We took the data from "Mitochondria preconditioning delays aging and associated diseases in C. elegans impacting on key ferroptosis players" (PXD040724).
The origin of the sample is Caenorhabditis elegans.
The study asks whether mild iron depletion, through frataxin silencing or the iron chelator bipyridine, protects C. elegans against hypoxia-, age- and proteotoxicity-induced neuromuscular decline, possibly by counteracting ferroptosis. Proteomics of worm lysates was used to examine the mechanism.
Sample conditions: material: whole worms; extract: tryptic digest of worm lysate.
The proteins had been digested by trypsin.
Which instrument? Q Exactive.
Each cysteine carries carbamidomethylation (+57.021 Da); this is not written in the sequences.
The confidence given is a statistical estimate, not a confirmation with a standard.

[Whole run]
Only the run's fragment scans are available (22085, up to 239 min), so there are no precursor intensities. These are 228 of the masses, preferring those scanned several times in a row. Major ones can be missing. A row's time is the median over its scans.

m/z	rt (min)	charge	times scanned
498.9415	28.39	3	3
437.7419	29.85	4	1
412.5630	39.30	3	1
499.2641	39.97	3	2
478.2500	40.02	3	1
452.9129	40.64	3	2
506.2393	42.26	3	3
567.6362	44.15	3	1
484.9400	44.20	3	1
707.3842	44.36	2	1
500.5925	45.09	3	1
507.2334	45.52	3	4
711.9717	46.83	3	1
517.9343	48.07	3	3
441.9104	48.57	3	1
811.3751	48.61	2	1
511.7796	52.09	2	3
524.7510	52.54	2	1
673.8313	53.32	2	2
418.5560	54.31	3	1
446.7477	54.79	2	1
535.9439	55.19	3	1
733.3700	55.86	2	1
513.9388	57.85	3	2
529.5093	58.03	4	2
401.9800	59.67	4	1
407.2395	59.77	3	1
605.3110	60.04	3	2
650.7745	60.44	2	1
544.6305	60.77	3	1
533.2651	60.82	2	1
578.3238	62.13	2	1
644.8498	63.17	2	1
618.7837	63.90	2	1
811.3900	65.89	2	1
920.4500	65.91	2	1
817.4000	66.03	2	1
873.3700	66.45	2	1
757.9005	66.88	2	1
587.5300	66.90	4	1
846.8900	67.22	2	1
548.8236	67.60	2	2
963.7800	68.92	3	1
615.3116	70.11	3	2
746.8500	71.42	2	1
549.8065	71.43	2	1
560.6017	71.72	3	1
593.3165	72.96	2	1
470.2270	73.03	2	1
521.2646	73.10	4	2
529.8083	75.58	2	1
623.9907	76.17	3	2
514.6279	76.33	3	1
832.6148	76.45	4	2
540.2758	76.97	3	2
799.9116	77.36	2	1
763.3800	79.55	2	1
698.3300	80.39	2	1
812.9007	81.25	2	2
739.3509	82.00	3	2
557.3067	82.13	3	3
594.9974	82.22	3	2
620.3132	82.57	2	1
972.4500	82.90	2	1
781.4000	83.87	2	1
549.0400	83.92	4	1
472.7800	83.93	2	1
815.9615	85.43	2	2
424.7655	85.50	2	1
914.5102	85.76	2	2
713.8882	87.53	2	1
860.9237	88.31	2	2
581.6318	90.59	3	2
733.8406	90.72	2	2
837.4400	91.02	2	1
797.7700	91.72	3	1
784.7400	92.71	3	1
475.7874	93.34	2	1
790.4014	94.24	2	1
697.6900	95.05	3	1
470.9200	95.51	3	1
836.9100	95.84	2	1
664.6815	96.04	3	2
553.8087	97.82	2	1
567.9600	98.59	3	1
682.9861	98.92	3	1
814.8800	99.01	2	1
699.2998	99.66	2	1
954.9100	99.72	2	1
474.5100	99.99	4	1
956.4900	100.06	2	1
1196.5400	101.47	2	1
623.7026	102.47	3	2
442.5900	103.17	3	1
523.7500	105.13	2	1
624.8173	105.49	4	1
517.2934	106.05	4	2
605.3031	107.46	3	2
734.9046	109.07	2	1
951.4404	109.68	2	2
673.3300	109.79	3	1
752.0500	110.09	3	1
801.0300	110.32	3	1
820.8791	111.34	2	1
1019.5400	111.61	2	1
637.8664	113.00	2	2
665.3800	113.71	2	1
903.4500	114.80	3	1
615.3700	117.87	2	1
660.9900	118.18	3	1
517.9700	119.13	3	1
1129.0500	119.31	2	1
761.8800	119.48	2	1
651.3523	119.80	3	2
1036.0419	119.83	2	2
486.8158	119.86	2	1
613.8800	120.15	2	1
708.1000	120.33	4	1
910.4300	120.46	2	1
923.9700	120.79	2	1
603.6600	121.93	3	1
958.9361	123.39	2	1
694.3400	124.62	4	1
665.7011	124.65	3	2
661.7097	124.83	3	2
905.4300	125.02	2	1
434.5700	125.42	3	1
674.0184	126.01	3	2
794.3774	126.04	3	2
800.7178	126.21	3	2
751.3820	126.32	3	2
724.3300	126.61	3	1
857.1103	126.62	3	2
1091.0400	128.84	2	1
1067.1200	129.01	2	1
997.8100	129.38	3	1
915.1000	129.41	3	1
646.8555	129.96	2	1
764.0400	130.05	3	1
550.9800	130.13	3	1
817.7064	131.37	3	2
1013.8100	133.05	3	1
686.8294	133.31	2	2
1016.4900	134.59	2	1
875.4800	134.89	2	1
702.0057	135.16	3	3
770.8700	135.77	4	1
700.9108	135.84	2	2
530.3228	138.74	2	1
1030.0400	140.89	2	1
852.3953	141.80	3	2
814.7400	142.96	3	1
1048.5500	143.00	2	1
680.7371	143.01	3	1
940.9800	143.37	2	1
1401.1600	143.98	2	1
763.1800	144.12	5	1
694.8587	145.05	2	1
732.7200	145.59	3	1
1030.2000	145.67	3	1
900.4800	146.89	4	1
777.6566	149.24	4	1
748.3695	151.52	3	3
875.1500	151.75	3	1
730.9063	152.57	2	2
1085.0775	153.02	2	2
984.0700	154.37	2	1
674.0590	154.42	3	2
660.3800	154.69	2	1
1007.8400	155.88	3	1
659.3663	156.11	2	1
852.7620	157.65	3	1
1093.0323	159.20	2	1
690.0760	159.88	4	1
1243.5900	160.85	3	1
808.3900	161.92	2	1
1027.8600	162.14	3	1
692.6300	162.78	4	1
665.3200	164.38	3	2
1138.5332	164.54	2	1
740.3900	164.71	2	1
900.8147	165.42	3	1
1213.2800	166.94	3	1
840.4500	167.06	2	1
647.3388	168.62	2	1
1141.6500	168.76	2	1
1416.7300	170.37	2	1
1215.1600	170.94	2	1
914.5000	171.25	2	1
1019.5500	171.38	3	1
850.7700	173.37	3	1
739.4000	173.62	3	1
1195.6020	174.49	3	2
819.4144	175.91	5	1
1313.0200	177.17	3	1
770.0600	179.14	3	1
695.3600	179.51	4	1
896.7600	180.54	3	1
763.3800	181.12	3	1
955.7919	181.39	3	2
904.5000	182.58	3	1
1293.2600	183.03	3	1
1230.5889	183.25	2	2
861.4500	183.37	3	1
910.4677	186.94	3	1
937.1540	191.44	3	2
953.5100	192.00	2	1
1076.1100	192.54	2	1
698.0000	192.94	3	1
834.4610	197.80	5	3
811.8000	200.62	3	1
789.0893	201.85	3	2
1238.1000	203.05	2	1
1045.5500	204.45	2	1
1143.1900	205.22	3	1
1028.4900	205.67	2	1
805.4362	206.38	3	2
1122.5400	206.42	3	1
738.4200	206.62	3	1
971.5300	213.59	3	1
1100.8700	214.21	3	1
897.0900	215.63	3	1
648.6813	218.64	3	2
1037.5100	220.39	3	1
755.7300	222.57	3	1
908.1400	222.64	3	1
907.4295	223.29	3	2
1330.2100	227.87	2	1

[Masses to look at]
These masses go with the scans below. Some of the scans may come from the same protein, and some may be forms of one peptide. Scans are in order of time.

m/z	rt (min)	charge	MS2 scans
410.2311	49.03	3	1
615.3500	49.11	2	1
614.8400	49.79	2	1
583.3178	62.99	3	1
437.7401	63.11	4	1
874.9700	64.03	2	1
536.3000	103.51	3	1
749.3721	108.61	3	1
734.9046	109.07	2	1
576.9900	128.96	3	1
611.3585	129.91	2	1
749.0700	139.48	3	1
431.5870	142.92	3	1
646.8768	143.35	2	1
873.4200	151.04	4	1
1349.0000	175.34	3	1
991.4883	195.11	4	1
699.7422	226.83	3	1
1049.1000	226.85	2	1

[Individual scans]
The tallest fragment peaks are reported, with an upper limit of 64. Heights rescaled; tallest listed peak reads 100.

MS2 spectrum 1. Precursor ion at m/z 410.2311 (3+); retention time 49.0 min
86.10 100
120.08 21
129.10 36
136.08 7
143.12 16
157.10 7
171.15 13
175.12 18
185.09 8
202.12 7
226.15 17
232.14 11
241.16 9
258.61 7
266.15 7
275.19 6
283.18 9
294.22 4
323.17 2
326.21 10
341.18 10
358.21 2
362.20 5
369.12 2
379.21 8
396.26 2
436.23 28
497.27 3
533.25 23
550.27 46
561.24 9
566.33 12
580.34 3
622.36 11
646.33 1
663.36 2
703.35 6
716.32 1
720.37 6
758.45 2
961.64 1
Assignment: PKPSVGINGFGR
ID confidence: 0.98
Labelled peaks:
  86.10 imm L/I
  550.27 y5
  129.10 int(VG-CO)
  436.23 y4
  533.25 y5-NH3
  120.08 imm F
  175.12 y1
  226.15 b2
  566.33 b6
  232.14 y2
  341.18 int(PSVG)
  185.09 int(PS)
  379.21 y3
  157.10 int(VG)
  703.35 y7-NH3
  720.37 y7
  663.36 y6
  646.33 y6-NH3

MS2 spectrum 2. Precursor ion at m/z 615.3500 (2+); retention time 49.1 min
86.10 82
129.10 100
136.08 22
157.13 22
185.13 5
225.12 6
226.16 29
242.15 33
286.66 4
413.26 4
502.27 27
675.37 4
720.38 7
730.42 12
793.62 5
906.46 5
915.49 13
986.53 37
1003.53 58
Assignment: PKPSVGINGFGR with an M+1 precursor
ID confidence: 0.80
Labelled peaks:
  86.10 imm L/I
  1003.53 y10
  226.16 b2
  502.27 y10(2+)
  720.38 y7
  906.46 y9

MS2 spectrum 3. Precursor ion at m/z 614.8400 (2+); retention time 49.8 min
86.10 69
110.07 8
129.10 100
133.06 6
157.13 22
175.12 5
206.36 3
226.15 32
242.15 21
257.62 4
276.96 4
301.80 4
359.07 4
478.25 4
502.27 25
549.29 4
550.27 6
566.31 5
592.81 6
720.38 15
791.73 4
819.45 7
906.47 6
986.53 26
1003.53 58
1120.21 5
Same neutral mass as scan 1, at another charge. Recurring here: that scan's b2, y1, y5 and y7.
Assignment: PKPSVGINGFGR
ID confidence: 0.99
Labelled peaks:
  86.10 imm L/I
  1003.53 y10
  226.15 b2
  502.27 y10(2+)
  720.38 y7
  819.45 y8
  906.47 y9
  550.27 y5
  566.31 y11(2+)
  175.12 y1

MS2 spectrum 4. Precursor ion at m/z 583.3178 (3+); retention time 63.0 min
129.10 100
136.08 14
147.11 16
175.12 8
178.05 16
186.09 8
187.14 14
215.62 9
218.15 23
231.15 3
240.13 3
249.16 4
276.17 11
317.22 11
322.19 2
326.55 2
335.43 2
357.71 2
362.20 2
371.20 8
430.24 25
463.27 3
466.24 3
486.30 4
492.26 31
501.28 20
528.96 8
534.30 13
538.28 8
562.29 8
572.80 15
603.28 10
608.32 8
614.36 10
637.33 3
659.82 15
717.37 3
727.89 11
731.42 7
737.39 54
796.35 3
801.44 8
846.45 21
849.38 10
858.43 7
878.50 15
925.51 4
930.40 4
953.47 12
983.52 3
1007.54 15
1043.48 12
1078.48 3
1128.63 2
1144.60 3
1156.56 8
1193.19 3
Assignment: FKGTVAHEGDYLLVAK
ID confidence: 0.99
Labelled peaks:
  129.10 y1-H2O
  218.15 y2
  147.11 y1
  1007.54 y9
  878.50 y8
  572.80 y10(2+)
  659.82 b12(2+)
  136.08 imm Y
  534.30 y15(3+)
  276.17 b2
  727.89 y14-H2O(2+)
  317.22 y3
  603.28 b11(2+)
  371.20 b7(2+)
  608.32 y11(2+)
  1144.60 y10
  362.20 b7-H2O(2+)

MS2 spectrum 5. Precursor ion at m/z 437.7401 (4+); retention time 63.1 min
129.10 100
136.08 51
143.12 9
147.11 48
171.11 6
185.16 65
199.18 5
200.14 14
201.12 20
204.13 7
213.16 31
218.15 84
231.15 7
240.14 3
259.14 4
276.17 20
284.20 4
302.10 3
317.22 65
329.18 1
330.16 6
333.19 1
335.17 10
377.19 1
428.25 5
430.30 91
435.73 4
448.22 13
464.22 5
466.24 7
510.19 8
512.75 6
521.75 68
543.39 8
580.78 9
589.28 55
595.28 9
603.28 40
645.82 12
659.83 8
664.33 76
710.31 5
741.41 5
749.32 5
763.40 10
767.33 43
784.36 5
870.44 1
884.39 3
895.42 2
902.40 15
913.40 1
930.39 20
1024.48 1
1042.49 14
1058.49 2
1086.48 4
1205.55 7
Same neutral mass as scan 4, at another charge and at about the same time. Shared peaks include scan 4's b2, b11(2+), b12(2+), y1, y2 and y3.
Assignment: FKGTVAHEGDYLLVAK
ID confidence: 0.99
Labelled peaks:
  129.10 y1-H2O
  430.30 y4
  218.15 y2
  521.75 b10(2+)
  317.22 y3
  185.16 int(LV-CO)
  136.08 imm Y
  147.11 y1
  603.28 b11(2+)
  213.16 int(LV)
  276.17 b2
  201.12 y2-NH3
  200.14 y2-H2O
  1042.49 b10
  143.12 int(VA-CO)
  543.39 y5
  659.83 b12(2+)
  1205.55 b11
  512.75 b10-H2O(2+)
  171.11 int(VA)
  741.41 b7
  284.20 int(LVA)
  435.73 b8(2+)
  259.14 b2-NH3
  302.10 int(EGD)
  329.18 int(GTVA)
  870.44 b8
  333.19 b3
  1024.48 b10-H2O

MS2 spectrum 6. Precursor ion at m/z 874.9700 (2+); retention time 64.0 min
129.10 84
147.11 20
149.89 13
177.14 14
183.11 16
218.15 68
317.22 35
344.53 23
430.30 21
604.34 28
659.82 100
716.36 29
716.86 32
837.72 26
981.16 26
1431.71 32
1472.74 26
Assignment: FKGTVAHEGDYLLVAK with an M+1 precursor
ID confidence: 0.90
Labelled peaks:
  659.82 b12(2+)
  129.10 y1-H2O
  218.15 y2
  317.22 y3
  716.86 b13(2+) 13C
  1431.71 b13
  716.36 b13(2+)
  604.34 b6
  430.30 y4
  147.11 y1

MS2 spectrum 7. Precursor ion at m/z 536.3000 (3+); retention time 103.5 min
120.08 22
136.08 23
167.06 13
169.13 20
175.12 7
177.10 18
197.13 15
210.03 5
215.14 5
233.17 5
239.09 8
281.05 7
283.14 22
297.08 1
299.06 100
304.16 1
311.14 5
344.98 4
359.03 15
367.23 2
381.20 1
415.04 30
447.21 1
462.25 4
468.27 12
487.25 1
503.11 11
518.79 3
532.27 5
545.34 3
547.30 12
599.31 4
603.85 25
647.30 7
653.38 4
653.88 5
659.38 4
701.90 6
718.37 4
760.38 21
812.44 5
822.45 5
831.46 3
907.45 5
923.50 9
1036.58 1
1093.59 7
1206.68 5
Assignment: GFPVIGLTYNKIER
ID confidence: 0.99
Labelled peaks:
  603.85 y10(2+)
  136.08 imm Y
  120.08 imm F
  177.10 a2
  547.30 y9(2+)
  468.27 y12(3+)
  923.50 y7
  1093.59 y9
  175.12 y1
  701.90 y12(2+)
  653.88 y11(2+) 13C
  822.45 y6
  1206.68 y10
  653.38 y11(2+)
  659.38 y5
  462.25 y7(2+)
  545.34 y4
  518.79 y8(2+)
  367.23 int(PVIG)
  304.16 y2
  1036.58 y8
Probably co-isolated: YFLDDLER, charge 2, m/z 535.76; its peaks: b2 311.14, y4 532.27, y5 647.30, y6 760.38, y7 907.45

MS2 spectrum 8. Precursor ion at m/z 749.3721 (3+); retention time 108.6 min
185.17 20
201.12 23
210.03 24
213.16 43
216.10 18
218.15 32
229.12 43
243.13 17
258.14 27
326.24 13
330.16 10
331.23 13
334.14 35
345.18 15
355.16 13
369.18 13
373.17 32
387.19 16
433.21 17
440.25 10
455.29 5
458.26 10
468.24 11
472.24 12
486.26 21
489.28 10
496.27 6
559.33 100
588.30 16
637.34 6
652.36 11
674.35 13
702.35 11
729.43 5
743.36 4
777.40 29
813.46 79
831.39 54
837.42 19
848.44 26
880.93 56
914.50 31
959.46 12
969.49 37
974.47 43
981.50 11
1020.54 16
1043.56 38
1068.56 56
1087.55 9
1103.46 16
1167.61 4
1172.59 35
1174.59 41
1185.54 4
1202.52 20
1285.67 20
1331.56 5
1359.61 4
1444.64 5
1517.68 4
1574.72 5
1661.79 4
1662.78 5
Assignment: IDTGVVSGDEVSIHYDPMIAK
ID confidence: 0.99
Labelled peaks:
  559.33 y5
  880.93 y16(2+)
  831.39 y15(2+)
  229.12 b2
  974.47 y8
  1174.59 y10
  373.17 int(DTGV)
  218.15 y2
  258.14 int(TGV)
  201.12 a2
  486.26 b5
  837.42 y7
  387.19 b4
  674.35 y6
  331.23 y3
  369.18 b4-H2O
  468.24 b5-H2O
  330.16 b3
  458.26 a5
  1087.55 y9
  637.34 y11(2+)
  1661.79 y15
  743.36 precursor-H2O(3+)

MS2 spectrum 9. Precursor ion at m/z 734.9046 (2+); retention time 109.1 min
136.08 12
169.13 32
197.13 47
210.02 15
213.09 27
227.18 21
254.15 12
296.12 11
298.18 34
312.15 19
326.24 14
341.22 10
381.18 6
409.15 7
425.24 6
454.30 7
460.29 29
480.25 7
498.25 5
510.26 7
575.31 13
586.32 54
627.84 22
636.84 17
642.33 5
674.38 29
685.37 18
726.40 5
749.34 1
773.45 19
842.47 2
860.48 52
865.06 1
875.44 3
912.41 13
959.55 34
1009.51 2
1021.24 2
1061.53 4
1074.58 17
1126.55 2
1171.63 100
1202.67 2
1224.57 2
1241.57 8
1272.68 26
Assignment: VPTPDVSVVDLTAR
ID confidence: 0.99
Labelled peaks:
  1171.63 y11
  586.32 y11(2+)
  860.48 y8
  197.13 b2
  959.55 y9
  298.18 b3
  169.13 a2
  460.29 y4
  674.38 y6
  213.09 int(PD)
  1272.68 y12
  627.84 y12-H2O(2+)
  773.45 y7
  312.15 int(PDV)
  685.37 y13(2+)
  636.84 y12(2+)
  1074.58 y10
  575.31 y5
  510.26 b5
  1009.51 b10
  842.47 y8-H2O

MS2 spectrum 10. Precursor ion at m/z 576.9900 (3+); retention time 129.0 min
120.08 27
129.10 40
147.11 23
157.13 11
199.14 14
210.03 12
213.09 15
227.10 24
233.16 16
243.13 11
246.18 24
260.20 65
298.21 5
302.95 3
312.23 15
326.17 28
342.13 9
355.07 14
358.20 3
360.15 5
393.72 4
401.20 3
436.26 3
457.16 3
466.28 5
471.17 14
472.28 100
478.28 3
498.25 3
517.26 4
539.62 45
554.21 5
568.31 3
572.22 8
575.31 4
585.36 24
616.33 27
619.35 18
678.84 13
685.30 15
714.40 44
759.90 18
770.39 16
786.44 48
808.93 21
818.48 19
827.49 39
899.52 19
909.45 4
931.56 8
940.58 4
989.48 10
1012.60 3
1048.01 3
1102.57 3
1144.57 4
Assignment: LPDEETLLAKFPDLK
ID confidence: 0.90
Labelled peaks:
  472.28 y4
  260.20 y2
  129.10 y1-H2O
  326.17 b3
  120.08 imm F
  147.11 y1
  818.48 y7
  619.35 y5
  759.90 y13(2+)
  685.30 b6
  471.17 int(PDEE)
  342.13 int(PDE)
  572.22 int(PDEET)
  931.56 y8
  298.21 int(LLA)
  466.28 y8(2+)
Probably co-isolated: SKVDSVVAILEIPEVK, charge 3, m/z 576.00; its peaks: y2 246.18, b5 517.26, y5 585.36, b6 616.33, y6 714.40, b8 786.44, y7 827.49, b9 899.52

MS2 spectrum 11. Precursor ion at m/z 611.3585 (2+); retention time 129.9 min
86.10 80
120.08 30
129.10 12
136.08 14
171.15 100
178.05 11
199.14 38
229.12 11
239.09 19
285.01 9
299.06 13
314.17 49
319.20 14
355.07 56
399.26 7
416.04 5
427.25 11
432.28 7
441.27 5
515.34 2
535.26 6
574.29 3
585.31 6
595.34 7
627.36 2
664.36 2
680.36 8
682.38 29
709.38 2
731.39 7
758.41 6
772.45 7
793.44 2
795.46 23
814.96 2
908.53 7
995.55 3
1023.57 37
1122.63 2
Assignment: VVDLISYIATK
ID confidence: 0.99
Labelled peaks:
  171.15 a2
  86.10 imm L/I
  314.17 b3
  199.14 b2
  1023.57 y9
  682.38 y6
  795.46 y7
  136.08 imm Y
  319.20 y3
  129.10 y1-H2O
  427.25 b4
  229.12 int(DL)
  432.28 y4
  399.26 a4
  908.53 y8
  595.34 y5
  441.27 int(VDLI)
  664.36 y6-H2O
  627.36 b6
  1122.63 y10

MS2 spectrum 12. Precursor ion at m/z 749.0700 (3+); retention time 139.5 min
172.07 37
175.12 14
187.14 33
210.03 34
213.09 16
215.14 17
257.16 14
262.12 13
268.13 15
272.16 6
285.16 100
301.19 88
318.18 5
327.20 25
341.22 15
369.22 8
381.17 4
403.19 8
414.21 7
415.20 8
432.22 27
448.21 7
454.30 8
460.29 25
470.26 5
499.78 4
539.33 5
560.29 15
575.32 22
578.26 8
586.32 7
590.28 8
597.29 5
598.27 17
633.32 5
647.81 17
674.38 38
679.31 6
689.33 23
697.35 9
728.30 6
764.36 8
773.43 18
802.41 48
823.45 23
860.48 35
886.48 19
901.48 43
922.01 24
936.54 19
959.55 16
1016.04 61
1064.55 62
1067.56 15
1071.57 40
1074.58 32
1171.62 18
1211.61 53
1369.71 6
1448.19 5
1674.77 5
Relative to scan 9, this peptide measures about 776.39 Da heavier. Recurring here: scan 9's y4, y5, y6, y8 and y9. Moved by the same mass: scan 9's b3 to 1074.58 (b10 here).
Assignment: LTGMAFRVPTPDVSVVDLTAR
ID confidence: 0.99
Labelled peaks:
  1016.04 y19(2+)
  674.38 y6
  860.48 y8
  187.14 a2
  1074.58 b10
  460.29 y4
  922.01 y17(2+)
  575.32 y5
  886.48 y16(2+)
  1171.62 b11
  215.14 b2
  959.55 y9
  175.12 y1
  403.19 b4
  586.32 b11(2+)
  1369.71 y13
  272.16 b3
  597.29 int(PTPDVS)
Probably co-isolated: NGLFYVLEQMPGK, charge 2, m/z 748.38; its peaks: b2 172.07, b3 285.16, y3 301.19, b4 432.22, y5 560.29, y6 689.33, y7 802.41, y8 901.48, y9 1064.55, y10 1211.61

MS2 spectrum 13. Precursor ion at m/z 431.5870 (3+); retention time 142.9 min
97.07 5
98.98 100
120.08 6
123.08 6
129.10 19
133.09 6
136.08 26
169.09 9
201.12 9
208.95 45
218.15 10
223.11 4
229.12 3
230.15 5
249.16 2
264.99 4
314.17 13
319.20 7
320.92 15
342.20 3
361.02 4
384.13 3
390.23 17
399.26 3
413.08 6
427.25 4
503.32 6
Against scan 11, this peptide measures about 71.04 Da heavier. The peaks in common include scan 11's b3 and b4. Shifted by that mass: that scan's y3 to 390.23 (y4 here), y4 to 503.32 (y5 here).
Assignment: VVDLISYIATKA
ID confidence: 0.99
Labelled peaks:
  136.08 imm Y
  390.23 y4
  314.17 b3
  218.15 y2
  201.12 y2-NH3
  319.20 y3
  503.32 y5
  427.25 b4
  399.26 a4
  342.20 int(DLI)

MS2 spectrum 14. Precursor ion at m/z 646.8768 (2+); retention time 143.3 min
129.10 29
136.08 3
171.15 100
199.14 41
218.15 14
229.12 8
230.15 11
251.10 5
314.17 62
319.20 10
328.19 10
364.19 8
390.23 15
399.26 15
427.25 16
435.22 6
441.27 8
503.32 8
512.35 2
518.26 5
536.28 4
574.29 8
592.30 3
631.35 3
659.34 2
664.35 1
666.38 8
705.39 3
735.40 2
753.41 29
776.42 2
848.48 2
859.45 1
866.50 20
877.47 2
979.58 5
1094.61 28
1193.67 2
The same neutral mass as scan 13, at another charge and at about the same time. The peaks in common include that scan's b3, b4, y2, y3, y4 and y5.
Assignment: VVDLISYIATKA
ID confidence: 0.99
Labelled peaks:
  171.15 a2
  314.17 b3
  199.14 b2
  753.41 y7
  1094.61 y10
  866.50 y8
  427.25 b4
  390.23 y4
  399.26 a4
  218.15 y2
  230.15 int(TK)
  319.20 y3
  328.19 int(VDL)
  503.32 y5
  364.19 int(ISY)
  666.38 y6
  229.12 int(DL)
  441.27 int(VDLI)
  435.22 int(SYIA)
  979.58 y9
  251.10 int(SY)
  136.08 imm Y
  1193.67 y11
  735.40 y7-H2O
  848.48 y8-H2O

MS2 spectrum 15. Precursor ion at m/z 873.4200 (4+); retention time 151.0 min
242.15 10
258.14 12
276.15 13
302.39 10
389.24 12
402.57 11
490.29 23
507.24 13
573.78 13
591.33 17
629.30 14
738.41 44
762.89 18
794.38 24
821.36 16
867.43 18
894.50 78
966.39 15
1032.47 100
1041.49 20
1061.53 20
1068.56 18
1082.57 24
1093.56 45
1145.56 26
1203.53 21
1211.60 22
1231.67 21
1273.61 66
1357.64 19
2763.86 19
Assignment: VYNSRDPAEIQWGASGADYVVESTGVFTTIEK with an M+1 precursor
ID confidence: 0.90
Labelled peaks:
  1032.47 b9
  894.50 y8
  1273.61 b11
  738.41 y6
  1145.56 b10
  1082.57 y10
  794.38 b14(2+)
  490.29 y4
  1211.60 y11
  591.33 y5
  276.15 y2
  258.14 y2-H2O
  389.24 y3
  242.15 int(IQ)

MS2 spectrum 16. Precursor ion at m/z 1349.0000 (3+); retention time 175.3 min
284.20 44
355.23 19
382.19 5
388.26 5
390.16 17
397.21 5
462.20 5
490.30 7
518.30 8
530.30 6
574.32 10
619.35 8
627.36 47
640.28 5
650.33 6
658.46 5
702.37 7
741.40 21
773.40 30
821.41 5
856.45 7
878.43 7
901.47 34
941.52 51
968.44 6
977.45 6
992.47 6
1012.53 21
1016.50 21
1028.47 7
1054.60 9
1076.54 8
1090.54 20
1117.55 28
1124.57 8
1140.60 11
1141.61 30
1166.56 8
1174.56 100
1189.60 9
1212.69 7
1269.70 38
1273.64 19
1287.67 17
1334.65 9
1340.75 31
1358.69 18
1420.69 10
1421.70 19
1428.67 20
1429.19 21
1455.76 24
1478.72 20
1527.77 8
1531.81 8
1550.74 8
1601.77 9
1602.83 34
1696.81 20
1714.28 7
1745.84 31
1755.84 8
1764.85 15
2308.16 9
Assignment: GILAYTEDQVVSTDFVSDTNSSIFDAGASISLNPHFVK
ID confidence: 0.99
Labelled peaks:
  941.52 y8
  627.36 y5
  284.20 b3
  1269.70 y12
  1602.83 y15
  1340.75 y13
  1141.61 y10
  1455.76 y14
  741.40 y6
  1090.54 b10
  1428.67 y27(2+)
  355.23 b4
  390.16 int(TNSS)
  1054.60 y9
  1189.60 b11
  1334.65 y25(2+)
  1527.77 y29(2+)
  518.30 b5
  619.35 b6
  1755.84 y33-NH3(2+)
  1212.69 y11
  490.30 a5
  530.30 y4
  382.19 int(PHF)

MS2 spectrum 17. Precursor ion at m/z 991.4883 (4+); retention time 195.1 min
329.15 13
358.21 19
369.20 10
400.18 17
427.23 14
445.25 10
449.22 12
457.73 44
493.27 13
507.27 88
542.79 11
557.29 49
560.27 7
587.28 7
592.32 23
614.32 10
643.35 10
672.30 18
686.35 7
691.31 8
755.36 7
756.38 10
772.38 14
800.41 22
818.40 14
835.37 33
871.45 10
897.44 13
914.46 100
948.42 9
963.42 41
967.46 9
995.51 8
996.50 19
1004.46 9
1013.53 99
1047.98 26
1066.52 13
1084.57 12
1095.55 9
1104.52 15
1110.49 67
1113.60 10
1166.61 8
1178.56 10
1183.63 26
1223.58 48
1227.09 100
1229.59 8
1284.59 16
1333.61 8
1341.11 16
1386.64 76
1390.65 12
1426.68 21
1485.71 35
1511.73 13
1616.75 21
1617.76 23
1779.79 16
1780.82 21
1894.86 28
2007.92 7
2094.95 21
Assignment: AAVEKDSVNVVAVNDPFISIDYMVYLFQYDSTHGR
ID confidence: 0.98
Labelled peaks:
  914.46 b9
  1013.53 b10
  507.27 b10(2+)
  1386.64 y11
  1110.49 y9
  557.29 y5
  1223.58 y10
  457.73 b9(2+)
  963.42 y8
  1485.71 y12
  835.37 y7
  1894.86 y15
  1047.98 y17(2+)
  1183.63 b12
  1617.76 y13 13C
  592.32 b12(2+)
  800.41 b8
  2094.95 y17
  1616.75 y13
  358.21 int(PFI)
  996.50 b10-NH3
  672.30 y6
  400.18 int(AVND)
  1341.11 y22(2+)
  1779.79 y14
  1104.52 y18(2+)
  897.44 b9-NH3
  329.15 int(VND)
  1390.65 y23(2+)
  449.22 b9-NH3(2+)
  614.32 b6
  756.38 b15(2+)
  369.20 y3
  1095.55 b11-NH3
  1004.46 y16(2+)
  995.51 b10-H2O
  1166.61 b12-NH3
  2007.92 y16

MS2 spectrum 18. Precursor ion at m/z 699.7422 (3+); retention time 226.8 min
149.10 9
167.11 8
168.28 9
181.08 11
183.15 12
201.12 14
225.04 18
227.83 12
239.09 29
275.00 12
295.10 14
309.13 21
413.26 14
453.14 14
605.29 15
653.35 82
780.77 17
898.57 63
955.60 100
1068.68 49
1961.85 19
Assignment: SMQAGALIGSILGPLTVLLSR
ID confidence: 0.60
Labelled peaks:
  955.60 y9
  898.57 y8
  1068.68 y10

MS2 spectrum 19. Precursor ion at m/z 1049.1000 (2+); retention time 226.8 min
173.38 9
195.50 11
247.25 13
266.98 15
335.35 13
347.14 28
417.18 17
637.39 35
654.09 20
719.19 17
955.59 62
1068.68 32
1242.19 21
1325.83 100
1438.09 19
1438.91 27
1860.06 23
Assignment: SMQAGALIGSILGPLTVLLSR
ID confidence: 0.90
Labelled peaks:
  1325.83 y13
  955.59 y9
  1068.68 y10
  347.14 b3
  1438.91 y14

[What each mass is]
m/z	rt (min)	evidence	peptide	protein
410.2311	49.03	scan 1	PKPSVGINGFGR	gpd-2
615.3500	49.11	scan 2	PKPSVGINGFGR with an M+1 precursor (uncertain)	gpd-2, if the peptide is right
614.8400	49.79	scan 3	PKPSVGINGFGR	gpd-2
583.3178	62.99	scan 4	FKGTVAHEGDYLLVAK	gpd-2 (or a close relative)
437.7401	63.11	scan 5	FKGTVAHEGDYLLVAK	gpd-2 (or a close relative)
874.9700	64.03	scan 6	FKGTVAHEGDYLLVAK with an M+1 precursor	gpd-2 (or a close relative)
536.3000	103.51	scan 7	GFPVIGLTYNKIER	Slit-like 3 protein (G5EDV7)
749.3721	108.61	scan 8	IDTGVVSGDEVSIHYDPMIAK	mccc-1
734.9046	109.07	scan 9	VPTPDVSVVDLTAR	gpd-2 (or a close relative)
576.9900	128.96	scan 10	LPDEETLLAKFPDLK	Slit-like 3 protein (G5EDV7)
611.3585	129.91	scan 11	VVDLISYIATK	gpd-2 (or a close relative)
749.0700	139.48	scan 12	LTGMAFRVPTPDVSVVDLTAR	gpd-2 (or a close relative)
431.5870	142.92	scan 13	VVDLISYIATKA	gpd-2 (or a close relative)
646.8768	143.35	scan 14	VVDLISYIATKA	gpd-2 (or a close relative)
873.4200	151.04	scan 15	VYNSRDPAEIQWGASGADYVVESTGVFTTIEK with an M+1 precursor	gpd-2 (or a close relative)
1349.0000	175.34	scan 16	GILAYTEDQVVSTDFVSDTNSSIFDAGASISLNPHFVK	gpd-2 (or a close relative)
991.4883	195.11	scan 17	AAVEKDSVNVVAVNDPFISIDYMVYLFQYDSTHGR	gpd-2 (or a close relative)
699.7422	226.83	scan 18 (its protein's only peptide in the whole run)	SMQAGALIGSILGPLTVLLSR (uncertain)	Chloride channel protein CLC-d (Q95R11), if the peptide is right (rests on one peptide)
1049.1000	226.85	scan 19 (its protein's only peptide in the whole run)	SMQAGALIGSILGPLTVLLSR	Chloride channel protein CLC-d (Q95R11) (rests on one peptide)

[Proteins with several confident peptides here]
- Scans 1, 3, 4, 5, 6, 9, 11, 12, 13, 14, 15, 16 and 17: 9 peptides of Glyceraldehyde-3-phosphate dehydrogenase 2 (gpd-2, P17329). These scans cover residues 2-13, 21-71, 81-112, 234-254, 278-315 and 330-341 of its 341 residues. 8 of the peptides could also come from a close relative. Scan 2 may belong here too.
- Scans 7 and 10: 2 peptides of Slit-like 3 protein (CELE_Y53H1B.2, G5EDV7). These scans cover residues 54-82 of its 222 residues.